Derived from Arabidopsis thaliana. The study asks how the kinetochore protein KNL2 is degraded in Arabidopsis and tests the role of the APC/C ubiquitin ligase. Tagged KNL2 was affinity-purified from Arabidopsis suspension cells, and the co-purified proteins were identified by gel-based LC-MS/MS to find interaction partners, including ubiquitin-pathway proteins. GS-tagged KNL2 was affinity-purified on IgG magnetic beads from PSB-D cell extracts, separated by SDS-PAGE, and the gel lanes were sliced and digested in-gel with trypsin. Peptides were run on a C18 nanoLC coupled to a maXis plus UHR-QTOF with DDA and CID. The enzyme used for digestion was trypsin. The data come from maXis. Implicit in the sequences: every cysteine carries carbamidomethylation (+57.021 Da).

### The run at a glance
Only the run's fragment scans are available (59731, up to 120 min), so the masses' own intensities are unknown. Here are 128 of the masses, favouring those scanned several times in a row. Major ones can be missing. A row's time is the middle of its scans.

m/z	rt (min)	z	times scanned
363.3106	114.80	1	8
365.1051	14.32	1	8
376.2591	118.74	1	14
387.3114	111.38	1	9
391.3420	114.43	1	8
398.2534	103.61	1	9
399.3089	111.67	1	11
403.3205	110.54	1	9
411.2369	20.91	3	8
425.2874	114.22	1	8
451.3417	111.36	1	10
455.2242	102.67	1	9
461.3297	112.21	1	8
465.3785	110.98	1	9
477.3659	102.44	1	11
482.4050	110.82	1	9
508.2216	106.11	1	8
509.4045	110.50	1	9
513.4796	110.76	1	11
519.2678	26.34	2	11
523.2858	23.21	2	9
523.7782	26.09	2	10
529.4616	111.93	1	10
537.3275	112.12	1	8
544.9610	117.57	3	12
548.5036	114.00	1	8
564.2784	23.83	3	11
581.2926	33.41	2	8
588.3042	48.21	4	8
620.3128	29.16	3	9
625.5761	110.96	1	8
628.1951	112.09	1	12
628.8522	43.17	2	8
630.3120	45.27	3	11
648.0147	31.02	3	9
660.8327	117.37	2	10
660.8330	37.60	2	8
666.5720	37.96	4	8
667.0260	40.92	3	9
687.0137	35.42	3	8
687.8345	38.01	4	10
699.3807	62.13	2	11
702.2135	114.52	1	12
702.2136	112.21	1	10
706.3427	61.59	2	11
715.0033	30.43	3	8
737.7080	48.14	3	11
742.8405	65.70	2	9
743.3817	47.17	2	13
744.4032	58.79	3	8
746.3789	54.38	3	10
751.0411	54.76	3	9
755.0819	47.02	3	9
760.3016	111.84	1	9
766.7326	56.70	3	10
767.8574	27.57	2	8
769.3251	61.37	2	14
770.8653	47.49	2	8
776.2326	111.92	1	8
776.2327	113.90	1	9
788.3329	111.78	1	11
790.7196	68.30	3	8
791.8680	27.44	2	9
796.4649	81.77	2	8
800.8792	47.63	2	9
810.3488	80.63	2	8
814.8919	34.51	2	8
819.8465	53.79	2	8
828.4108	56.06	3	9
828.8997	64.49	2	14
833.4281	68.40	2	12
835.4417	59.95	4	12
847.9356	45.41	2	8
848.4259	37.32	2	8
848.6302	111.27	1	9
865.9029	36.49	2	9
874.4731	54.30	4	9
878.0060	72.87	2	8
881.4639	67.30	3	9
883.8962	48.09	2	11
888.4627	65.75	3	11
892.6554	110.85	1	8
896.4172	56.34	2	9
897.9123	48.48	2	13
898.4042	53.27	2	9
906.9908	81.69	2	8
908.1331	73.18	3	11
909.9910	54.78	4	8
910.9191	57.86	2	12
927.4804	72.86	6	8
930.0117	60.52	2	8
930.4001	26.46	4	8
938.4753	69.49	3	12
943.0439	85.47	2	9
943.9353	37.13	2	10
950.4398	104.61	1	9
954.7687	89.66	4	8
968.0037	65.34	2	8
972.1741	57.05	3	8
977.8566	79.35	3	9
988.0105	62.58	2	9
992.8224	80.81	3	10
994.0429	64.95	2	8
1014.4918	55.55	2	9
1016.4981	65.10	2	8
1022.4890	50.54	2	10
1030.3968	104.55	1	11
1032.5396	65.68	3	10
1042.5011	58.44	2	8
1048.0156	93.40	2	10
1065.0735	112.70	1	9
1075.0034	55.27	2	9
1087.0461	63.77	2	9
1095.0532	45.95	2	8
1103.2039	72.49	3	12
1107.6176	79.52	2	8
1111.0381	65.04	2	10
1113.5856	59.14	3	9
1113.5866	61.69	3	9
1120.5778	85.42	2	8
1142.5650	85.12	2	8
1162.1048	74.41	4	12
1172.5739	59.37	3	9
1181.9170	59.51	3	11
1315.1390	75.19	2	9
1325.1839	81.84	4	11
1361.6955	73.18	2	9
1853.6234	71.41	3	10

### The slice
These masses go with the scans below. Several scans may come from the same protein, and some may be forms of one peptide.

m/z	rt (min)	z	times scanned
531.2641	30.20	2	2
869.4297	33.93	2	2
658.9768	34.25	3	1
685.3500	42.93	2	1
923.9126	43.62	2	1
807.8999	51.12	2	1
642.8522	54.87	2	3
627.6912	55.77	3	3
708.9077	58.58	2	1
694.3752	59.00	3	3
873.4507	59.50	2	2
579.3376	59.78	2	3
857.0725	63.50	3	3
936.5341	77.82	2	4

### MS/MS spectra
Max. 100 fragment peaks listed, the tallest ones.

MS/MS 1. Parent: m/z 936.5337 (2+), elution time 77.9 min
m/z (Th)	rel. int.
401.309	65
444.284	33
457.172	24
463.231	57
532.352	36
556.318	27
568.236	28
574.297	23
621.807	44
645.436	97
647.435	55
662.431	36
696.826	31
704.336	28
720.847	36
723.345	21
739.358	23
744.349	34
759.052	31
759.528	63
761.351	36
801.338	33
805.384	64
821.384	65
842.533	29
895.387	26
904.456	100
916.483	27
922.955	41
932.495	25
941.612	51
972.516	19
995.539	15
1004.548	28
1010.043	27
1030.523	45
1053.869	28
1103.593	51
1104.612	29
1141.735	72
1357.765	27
Matched peaks:
1141.735  y11
941.612  y9
1030.523  b10
801.338  b8-17
444.284  y4
842.533  y8
1357.765  b13
Top candidate: GVMISNESIVTLIAGVIR - 90%
Source protein: Long chain acyl-CoA synthetase 4 (LACS4, Q9T0A0)

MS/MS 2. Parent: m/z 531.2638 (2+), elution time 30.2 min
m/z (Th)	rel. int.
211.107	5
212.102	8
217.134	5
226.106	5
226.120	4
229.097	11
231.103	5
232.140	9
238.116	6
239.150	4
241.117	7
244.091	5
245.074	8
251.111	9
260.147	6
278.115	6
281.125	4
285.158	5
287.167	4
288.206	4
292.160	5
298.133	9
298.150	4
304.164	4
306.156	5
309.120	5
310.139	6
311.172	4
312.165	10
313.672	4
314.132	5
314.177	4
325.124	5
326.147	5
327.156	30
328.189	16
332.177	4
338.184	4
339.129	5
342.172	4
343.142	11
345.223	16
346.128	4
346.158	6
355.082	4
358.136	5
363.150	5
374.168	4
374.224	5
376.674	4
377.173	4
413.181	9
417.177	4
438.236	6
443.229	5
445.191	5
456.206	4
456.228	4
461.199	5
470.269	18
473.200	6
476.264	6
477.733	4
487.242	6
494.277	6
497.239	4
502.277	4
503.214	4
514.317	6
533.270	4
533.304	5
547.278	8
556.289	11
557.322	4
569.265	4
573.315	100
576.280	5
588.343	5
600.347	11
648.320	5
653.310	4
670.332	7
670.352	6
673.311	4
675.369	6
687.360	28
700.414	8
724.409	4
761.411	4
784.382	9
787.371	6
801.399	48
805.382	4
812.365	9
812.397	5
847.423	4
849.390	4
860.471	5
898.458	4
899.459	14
Matched peaks:
573.315  y5
801.399  y7
687.360  y6
345.223  y3
343.142  int NPM
556.289  y5-17
232.140  y2
812.365  b7-18
784.382  y7-17
670.332  y6-17
476.264  y4
326.147  int PNN
358.136  b3-17
898.458  y8
456.228  int NPML
287.167  y5(2+)
Top candidate: YPNNPMLGR - 99%
Source protein: Long chain acyl-CoA synthetase 4 (LACS4, Q9T0A0)

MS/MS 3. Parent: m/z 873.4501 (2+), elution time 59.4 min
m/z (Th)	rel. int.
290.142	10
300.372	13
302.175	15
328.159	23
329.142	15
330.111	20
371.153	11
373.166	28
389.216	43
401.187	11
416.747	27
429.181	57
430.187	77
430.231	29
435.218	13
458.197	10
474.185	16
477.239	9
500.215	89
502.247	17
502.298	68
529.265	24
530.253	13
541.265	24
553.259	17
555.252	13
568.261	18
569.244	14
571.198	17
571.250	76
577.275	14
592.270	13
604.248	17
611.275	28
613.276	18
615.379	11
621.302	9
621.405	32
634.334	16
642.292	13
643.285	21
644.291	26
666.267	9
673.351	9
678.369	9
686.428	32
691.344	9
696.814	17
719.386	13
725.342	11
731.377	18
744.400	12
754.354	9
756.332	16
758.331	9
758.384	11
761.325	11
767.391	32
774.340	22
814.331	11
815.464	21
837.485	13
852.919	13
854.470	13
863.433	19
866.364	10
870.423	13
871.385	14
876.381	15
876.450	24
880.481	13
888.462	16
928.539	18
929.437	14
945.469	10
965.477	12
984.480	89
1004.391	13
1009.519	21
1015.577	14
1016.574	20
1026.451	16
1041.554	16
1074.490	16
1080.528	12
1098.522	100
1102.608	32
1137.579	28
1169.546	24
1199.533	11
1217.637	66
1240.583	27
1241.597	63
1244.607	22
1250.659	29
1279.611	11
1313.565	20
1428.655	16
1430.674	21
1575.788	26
Matched peaks:
430.187  b5
502.298  y4
1217.637  y11
389.216  y3
686.428  y6
1102.608  y10
373.166  b4
1575.788  y15
644.291  b7
529.265  b6
1244.607  b13
815.464  y7
928.539  y8
1015.577  y9
615.379  y5
290.142  y2
678.369  y13-18(2+)
Top candidate: AVDSGVDSSLEAIIVDR - 99%
Source protein: Serine/threonine-protein kinase CTR1 (CTR1, Q05609)

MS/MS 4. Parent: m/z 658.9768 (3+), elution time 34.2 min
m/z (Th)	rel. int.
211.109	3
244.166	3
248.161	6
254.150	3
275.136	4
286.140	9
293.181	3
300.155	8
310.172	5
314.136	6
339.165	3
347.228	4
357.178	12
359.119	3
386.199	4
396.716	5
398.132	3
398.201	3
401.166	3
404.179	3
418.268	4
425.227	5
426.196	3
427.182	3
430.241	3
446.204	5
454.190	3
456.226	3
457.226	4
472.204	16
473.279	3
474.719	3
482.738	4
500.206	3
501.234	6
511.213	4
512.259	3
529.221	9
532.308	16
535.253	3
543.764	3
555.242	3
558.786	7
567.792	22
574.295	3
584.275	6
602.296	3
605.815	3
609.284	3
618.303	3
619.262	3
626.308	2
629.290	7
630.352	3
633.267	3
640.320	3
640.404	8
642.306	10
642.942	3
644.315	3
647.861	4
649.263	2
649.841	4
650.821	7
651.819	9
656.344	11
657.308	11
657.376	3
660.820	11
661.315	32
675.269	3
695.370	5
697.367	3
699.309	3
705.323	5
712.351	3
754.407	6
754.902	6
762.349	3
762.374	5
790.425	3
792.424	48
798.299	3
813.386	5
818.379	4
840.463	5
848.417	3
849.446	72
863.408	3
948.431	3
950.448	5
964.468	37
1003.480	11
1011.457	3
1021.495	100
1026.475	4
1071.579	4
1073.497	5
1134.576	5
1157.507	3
Matched peaks:
657.308  y7-18
314.136  b3-17
762.374  y8
705.323  b6
1026.475  y10
244.166  y2
1157.507  y11
863.408  y9
618.303  y6
398.201  y4-18
Top candidate: KSDICTIMYTSGTTGDPK - 90%
Source protein: Long chain acyl-CoA synthetase 4 (LACS4, Q9T0A0)

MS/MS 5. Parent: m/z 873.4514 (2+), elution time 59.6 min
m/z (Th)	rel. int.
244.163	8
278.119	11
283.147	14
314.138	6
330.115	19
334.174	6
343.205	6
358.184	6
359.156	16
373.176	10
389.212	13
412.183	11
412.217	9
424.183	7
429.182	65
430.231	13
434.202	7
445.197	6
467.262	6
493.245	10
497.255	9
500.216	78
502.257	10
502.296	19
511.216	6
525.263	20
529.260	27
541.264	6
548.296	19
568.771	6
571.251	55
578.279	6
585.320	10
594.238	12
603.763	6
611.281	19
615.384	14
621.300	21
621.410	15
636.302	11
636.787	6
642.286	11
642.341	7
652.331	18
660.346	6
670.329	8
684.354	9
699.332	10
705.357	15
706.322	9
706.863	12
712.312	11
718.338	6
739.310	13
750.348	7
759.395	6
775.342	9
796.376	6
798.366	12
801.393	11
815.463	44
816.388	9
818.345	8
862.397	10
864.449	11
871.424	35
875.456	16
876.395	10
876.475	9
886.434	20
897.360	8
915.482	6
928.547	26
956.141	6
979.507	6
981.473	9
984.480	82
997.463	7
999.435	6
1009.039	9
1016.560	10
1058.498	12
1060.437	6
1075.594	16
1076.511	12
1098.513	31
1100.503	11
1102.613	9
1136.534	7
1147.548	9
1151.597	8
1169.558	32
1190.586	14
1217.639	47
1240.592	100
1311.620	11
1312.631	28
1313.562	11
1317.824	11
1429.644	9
Same precursor as scan 3 and at about the same time. Shared peaks include that scan's b6, y3, y4, y5, y7, y8, y10 and y11.
Matched peaks:
1217.639  y11
815.463  y7
529.260  b6
928.547  y8
502.296  y4
615.384  y5
389.212  y3
864.449  precursor-18(2+)
412.183  b5-18
373.176  b4
1102.613  y10
818.345  b9
Top candidate: AVDSGVDSSLEAIIVDR - 99%
Source protein: Serine/threonine-protein kinase CTR1 (CTR1, Q05609)

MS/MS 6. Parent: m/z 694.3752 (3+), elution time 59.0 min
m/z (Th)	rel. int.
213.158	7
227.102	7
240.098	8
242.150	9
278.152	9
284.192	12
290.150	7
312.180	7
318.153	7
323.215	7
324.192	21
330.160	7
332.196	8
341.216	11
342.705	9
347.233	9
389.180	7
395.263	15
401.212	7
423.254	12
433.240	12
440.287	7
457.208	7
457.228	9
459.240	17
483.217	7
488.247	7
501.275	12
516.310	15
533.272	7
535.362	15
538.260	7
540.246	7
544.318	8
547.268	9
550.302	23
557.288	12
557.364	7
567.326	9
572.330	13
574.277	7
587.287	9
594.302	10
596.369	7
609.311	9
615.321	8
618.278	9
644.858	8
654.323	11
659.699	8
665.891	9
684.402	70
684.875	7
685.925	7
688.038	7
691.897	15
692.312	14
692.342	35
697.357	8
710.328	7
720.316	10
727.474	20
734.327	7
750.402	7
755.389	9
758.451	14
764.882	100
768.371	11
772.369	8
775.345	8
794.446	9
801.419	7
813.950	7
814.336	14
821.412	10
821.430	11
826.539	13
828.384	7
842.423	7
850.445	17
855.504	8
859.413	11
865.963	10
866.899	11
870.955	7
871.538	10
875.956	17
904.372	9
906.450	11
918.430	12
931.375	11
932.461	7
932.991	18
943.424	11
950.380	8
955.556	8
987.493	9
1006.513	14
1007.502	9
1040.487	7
Matched peaks:
764.882  y14(2+)
324.192  b3-17
459.240  y3
535.362  b5-18
1006.513  y8
572.330  y4
423.254  b4-17
821.430  y15(2+)
341.216  b3
278.152  y4-17(2+)
242.150  b2
312.180  y2
870.955  y16(2+)
440.287  b4
Top candidate: QIVVLPEAGPATGFELFHR - 90%
Source protein: Protein PLASTID MOVEMENT IMPAIRED 1 (PMI1, Q9C8E6)

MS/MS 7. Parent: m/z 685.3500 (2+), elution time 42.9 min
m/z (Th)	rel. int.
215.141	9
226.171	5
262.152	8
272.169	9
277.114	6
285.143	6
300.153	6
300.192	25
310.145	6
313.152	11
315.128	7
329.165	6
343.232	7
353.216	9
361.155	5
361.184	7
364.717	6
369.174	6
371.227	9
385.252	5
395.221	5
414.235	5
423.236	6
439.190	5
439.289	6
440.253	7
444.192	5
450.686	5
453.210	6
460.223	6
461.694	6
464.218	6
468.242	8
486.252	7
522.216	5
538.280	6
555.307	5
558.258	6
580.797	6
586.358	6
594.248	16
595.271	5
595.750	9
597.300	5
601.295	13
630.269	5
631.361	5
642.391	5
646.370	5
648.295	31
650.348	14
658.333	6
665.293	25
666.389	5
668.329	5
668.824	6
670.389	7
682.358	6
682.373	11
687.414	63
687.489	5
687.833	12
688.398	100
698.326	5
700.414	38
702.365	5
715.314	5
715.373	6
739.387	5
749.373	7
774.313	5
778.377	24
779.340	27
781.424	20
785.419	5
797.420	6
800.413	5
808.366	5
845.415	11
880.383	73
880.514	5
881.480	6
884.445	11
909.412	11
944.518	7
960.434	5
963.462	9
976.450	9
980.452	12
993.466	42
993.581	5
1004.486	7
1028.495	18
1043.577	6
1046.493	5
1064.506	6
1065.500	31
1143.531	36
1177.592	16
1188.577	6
Matched peaks:
1143.531  y11
1028.495  y10
1177.592  b12-18
650.348  y6
884.445  y8
262.152  y2
468.242  b5-18
486.252  b5
797.420  y7
Top candidate: LIDGSSFSSTLSR - 90%
Source protein: Protein RRP6-like 2 (RRP6L2, A9LLI7)

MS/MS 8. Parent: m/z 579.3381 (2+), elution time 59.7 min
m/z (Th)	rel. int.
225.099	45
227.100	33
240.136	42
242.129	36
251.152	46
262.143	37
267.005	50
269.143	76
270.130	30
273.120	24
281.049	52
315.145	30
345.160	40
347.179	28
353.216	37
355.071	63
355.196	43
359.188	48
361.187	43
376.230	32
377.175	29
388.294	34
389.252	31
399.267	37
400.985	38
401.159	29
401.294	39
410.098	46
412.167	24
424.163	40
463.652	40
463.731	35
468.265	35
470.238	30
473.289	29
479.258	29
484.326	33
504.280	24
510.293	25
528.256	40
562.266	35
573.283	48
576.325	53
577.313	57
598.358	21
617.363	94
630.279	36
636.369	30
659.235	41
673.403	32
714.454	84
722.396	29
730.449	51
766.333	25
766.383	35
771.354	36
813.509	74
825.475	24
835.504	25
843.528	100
Matched peaks:
843.528  y7
617.363  y5
730.449  y6
389.252  y3
315.145  b2
504.280  y4
Top candidate: QWLLIDTLR - 85%
Source protein: Oxysterol-binding protein-related protein 1C (ORP1C, Q8L751) (or a close relative)

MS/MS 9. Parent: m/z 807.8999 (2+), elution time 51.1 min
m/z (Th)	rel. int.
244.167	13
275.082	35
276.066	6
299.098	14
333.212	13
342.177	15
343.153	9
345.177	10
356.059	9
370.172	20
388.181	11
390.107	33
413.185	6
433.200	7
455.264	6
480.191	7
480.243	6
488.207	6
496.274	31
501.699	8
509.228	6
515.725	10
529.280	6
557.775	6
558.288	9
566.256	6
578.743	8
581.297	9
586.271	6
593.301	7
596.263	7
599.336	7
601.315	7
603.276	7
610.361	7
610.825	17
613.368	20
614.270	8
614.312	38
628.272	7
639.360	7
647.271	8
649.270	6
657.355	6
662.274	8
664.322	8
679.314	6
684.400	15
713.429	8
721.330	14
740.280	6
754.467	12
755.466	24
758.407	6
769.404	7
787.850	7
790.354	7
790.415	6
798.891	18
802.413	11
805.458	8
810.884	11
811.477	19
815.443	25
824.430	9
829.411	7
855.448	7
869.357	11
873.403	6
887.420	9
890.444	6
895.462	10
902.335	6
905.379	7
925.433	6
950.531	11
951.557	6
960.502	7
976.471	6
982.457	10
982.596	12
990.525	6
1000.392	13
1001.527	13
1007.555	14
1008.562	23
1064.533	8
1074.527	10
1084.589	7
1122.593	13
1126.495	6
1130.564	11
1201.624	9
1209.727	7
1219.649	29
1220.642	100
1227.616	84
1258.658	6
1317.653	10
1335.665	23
Matched peaks:
1227.616  y10
614.312  y10(2+)
815.443  y7
370.172  b5-18
613.368  y5
798.891  precursor-18(2+)
684.400  y6
1001.527  y8
388.181  b5
1130.564  y9
614.270  b7
596.263  b7-18
Top candidate: SAAGTPEWMAPEVLR - 90%
Source protein: Serine/threonine-protein kinase CTR1 (CTR1, Q05609)

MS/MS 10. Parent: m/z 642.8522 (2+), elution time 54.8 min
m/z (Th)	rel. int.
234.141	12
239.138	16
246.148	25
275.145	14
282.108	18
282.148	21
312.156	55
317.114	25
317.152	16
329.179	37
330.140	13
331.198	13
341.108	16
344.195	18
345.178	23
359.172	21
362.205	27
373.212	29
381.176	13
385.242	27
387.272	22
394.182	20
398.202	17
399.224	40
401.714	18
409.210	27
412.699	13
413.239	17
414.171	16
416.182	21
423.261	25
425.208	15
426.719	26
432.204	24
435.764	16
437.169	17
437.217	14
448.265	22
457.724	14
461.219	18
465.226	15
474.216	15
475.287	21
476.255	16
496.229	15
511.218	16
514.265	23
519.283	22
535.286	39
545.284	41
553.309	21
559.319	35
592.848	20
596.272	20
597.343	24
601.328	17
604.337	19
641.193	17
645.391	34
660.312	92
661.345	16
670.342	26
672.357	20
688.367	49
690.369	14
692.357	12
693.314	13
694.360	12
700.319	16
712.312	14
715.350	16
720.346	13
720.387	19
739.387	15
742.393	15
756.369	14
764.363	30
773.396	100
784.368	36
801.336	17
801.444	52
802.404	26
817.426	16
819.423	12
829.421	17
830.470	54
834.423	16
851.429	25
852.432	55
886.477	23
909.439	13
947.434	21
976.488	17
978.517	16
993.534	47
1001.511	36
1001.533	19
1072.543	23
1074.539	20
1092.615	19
Matched peaks:
773.396  y6
660.312  y5
545.284  y4
399.224  b4
1001.511  y8
432.204  y3
1072.543  y9
886.477  y7
756.369  y6-17
Top candidate: VLADIIDLPCR - 99%
Source protein: Serine/threonine-protein kinase CTR1 (CTR1, Q05609)

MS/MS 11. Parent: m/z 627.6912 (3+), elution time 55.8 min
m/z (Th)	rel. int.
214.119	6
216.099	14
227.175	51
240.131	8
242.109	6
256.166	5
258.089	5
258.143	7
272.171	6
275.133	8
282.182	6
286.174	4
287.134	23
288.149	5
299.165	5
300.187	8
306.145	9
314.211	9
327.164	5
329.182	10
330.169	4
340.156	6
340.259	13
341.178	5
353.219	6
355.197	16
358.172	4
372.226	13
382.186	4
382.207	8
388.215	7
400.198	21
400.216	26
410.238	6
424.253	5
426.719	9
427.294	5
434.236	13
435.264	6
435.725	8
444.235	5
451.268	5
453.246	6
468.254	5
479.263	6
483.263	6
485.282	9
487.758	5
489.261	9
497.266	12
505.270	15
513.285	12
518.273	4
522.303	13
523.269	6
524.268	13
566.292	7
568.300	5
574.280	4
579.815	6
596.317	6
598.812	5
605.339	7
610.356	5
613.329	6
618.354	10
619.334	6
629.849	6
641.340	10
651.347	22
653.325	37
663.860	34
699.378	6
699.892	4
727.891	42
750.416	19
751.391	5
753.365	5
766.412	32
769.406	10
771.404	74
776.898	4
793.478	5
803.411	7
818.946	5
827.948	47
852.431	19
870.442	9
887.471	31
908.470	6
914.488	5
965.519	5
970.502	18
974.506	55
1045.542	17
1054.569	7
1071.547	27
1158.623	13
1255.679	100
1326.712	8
Matched peaks:
1255.679  y11
771.404  y15(2+)
974.506  y8
227.175  b2
827.948  y16(2+)
727.891  y14(2+)
663.860  y12(2+)
887.471  y7
287.134  int SGAA
651.347  y5
750.416  y6
1045.542  y9
505.270  y4-17
216.099  int SGA
1158.623  y10
522.303  y4
340.259  b3
329.182  int LSGA
870.442  y7-17
435.725  y7-17(2+)
1326.712  y12
605.339  int PLASHV
258.143  int LSG
282.182  int APL
579.815  y10(2+)
619.334  y11-18(2+)
699.378  y13(2+)
353.219  int AAPL
523.269  y9(2+)
818.946  y16-18(2+)
487.758  y8(2+)
427.294  b4
444.235  y7(2+)
Top candidate: IILSGAAPLASHVESFLR - 99%
Source protein: Long chain acyl-CoA synthetase 4 (LACS4, Q9T0A0)

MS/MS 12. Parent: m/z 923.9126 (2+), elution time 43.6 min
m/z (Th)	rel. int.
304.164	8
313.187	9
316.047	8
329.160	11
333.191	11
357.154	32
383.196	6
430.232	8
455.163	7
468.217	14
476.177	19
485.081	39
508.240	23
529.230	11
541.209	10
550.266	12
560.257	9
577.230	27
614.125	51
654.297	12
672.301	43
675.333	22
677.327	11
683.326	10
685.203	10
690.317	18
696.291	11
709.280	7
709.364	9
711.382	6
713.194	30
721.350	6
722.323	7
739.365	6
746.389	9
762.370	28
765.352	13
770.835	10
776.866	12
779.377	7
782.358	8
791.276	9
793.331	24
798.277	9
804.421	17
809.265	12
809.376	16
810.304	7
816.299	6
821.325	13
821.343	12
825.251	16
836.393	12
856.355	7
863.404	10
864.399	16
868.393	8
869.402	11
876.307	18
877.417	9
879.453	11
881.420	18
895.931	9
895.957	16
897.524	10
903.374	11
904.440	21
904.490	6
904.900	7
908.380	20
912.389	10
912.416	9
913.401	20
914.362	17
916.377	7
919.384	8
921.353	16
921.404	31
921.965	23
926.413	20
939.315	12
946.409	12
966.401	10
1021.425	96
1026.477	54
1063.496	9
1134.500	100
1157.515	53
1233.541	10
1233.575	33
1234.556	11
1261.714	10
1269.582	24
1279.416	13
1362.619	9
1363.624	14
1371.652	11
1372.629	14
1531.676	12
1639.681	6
Against scan 4, the neutral mass is about 128.10 Da lighter. The peaks in common include that scan's y8, y9, y10 and y11. Shifted by that mass: that scan's b6 to 577.230 (b5 here).
Matched peaks:
1026.477  y10
1157.515  y11
672.301  b6-18
762.370  y8
577.230  b5
675.333  y7
476.177  b4
690.317  b6
1531.676  y14
821.343  b7
677.327  y13-18(2+)
1371.652  y13
966.401  b8-18
863.404  y9
Top candidate: SDICTIMYTSGTTGDPK - 99%
Source protein: Long chain acyl-CoA synthetase 4 (LACS4, Q9T0A0) (or a close relative)

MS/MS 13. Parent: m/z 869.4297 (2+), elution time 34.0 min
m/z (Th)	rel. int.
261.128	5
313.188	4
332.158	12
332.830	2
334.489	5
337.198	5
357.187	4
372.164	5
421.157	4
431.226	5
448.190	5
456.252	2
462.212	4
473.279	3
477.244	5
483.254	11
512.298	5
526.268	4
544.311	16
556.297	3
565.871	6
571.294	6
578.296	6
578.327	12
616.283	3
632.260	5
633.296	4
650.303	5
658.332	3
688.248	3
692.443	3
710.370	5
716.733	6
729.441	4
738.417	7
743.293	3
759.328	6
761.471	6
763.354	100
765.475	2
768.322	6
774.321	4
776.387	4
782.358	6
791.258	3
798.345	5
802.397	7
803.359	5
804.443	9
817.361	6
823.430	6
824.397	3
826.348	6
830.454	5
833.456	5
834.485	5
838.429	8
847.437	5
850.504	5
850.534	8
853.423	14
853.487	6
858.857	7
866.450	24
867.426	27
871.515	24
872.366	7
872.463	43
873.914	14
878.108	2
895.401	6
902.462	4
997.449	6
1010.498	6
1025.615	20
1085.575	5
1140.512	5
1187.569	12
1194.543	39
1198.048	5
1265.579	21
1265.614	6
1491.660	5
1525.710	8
Matched peaks:
763.354  y15(2+)
1194.543  y12
1265.579  y13
544.311  b5
332.158  int PYA
1525.710  y15
895.401  y9
633.296  y13(2+)
473.279  b4
Top candidate: VIPYAPTTDTASGTESK - 90%
Source protein: Nuclear pore complex protein NUP98B (NUP98B, F4ID16)

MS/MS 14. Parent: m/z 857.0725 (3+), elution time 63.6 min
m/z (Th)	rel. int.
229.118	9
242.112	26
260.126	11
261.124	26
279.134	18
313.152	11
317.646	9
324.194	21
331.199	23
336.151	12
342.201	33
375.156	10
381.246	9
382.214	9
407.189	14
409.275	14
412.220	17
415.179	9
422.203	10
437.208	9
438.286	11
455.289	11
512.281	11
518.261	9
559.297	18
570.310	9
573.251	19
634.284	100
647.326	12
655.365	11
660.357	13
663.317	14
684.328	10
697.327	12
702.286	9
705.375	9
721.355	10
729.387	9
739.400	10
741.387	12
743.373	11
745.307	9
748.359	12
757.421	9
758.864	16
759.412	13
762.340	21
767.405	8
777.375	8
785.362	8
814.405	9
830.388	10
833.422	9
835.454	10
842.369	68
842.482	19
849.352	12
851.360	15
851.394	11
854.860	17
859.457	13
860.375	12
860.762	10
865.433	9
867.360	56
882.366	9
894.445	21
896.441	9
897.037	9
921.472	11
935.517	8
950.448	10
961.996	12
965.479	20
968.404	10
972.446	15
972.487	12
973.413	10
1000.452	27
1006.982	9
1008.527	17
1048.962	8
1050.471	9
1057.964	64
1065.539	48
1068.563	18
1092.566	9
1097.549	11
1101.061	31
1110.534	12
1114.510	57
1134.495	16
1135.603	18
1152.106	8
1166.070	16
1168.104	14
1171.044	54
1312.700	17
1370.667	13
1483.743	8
Matched peaks:
634.284  y6
1057.964  y19(2+)
1114.510  y20(2+)
1171.044  y21(2+)
342.201  b3
1000.452  y18(2+)
261.124  y2-17
762.340  y7
324.194  b3-18
1134.495  y10
455.289  b4
851.394  precursor-17(3+)
422.203  y4
229.118  b2
745.307  y7-17
570.310  b5
317.646  y6(2+)
1048.962  y19-18(2+)
Top candidate: EVLIDGWLHTGDVGEWQPDGSMK - 90%
Source protein: Long chain acyl-CoA synthetase 4 (LACS4, Q9T0A0)

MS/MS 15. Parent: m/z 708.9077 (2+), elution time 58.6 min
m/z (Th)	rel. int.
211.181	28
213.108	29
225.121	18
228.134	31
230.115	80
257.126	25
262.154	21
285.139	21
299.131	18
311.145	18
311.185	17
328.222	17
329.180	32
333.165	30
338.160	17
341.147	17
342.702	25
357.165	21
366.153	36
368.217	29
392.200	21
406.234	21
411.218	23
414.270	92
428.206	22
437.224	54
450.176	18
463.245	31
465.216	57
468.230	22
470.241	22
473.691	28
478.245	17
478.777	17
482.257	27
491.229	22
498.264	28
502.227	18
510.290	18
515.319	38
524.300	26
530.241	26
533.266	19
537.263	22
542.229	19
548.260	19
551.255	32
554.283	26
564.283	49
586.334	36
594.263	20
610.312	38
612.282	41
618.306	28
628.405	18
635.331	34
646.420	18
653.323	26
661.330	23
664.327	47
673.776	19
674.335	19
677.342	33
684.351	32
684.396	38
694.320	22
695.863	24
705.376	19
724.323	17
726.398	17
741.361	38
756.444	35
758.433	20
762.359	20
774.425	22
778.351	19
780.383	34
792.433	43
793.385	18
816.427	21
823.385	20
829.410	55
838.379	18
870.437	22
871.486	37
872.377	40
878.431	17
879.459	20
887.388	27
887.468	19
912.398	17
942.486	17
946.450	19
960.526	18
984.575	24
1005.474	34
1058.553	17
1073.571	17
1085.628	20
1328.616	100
Matched peaks:
414.270  y4
515.319  y5
871.486  y8
984.575  y9
1085.628  y10
628.405  y6
Top candidate: FAITLNELTPGLK - 90%
Source protein: Oxysterol-binding protein-related protein 1C (ORP1C, Q8L751)
Another precursor seems to contribute: SAAVGGNHVPDLFDMFGSTAK, charge 3, m/z 707.67; its peaks: b3 230.115, b4 329.180, y7 741.361, b11 1005.474, y12 1328.616

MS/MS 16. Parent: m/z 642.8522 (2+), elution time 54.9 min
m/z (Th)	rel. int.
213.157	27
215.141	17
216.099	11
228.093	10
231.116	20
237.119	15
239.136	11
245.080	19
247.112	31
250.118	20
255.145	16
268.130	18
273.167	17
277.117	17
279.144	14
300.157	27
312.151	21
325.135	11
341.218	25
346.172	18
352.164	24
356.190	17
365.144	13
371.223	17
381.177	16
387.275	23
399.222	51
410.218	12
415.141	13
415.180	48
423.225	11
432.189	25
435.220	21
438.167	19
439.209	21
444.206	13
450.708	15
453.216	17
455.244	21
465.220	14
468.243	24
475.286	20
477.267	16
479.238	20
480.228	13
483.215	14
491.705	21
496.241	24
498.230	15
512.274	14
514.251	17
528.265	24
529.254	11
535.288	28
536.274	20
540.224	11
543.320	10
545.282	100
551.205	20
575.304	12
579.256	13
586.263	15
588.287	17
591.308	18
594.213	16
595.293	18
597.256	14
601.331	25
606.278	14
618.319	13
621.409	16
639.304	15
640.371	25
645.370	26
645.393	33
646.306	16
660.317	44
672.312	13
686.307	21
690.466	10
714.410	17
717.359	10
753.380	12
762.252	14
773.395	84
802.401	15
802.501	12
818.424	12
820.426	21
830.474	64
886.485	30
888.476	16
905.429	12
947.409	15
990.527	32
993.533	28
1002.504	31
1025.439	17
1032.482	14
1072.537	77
The same precursor as scan 10 and at about the same time. Shared peaks include scan 10's b4, y4, y5, y6, y7 and y9.
Matched peaks:
545.282  y4
773.395  y6
1072.537  y9
399.222  b4
415.180  y3-17
660.317  y5
886.485  y7
213.157  b2
528.265  y4-17
435.220  y7-17(2+)
Top candidate: VLADIIDLPCR - 99%
Source protein: Serine/threonine-protein kinase CTR1 (CTR1, Q05609)

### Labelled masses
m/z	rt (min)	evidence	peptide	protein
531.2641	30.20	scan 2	YPNNPMLGR	LACS4
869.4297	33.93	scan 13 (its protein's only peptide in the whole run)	VIPYAPTTDTASGTESK	NUP98B (rests on one peptide)
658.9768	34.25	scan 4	KSDICTIMYTSGTTGDPK	LACS4
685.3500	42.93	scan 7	LIDGSSFSSTLSR	RRP6L2
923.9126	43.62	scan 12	SDICTIMYTSGTTGDPK	LACS4 (or a close relative)
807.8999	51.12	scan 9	SAAGTPEWMAPEVLR	CTR1
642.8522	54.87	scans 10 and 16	VLADIIDLPCR	CTR1
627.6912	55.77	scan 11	IILSGAAPLASHVESFLR	LACS4
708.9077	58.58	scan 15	FAITLNELTPGLK	ORP1C
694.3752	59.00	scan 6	QIVVLPEAGPATGFELFHR	PMI1
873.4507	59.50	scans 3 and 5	AVDSGVDSSLEAIIVDR	CTR1
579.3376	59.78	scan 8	QWLLIDTLR	ORP1C (or a close relative)
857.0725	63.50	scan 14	EVLIDGWLHTGDVGEWQPDGSMK	LACS4
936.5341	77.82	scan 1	GVMISNESIVTLIAGVIR	LACS4

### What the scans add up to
- Scans 1, 2, 4, 11, 12 and 14: 6 peptides of Long chain acyl-CoA synthetase 4 (LACS4, Q9T0A0). These scans cover residues 58-66, 222-257, 390-407 and 491-513 of its 666 residues. 1 of the peptides could also come from a close relative.
- Scans 3, 5, 9, 10 and 16: 3 peptides of Serine/threonine-protein kinase CTR1 (CTR1, Q05609). These scans cover residues 262-278, 365-375 and 710-724 of its 821 residues.
- Scans 8 and 15: 2 peptides of Oxysterol-binding protein-related protein 1C (ORP1C, Q8L751). These scans cover residues 298-306 and 708-720 of its 814 residues. 1 of the peptides could also come from a close relative.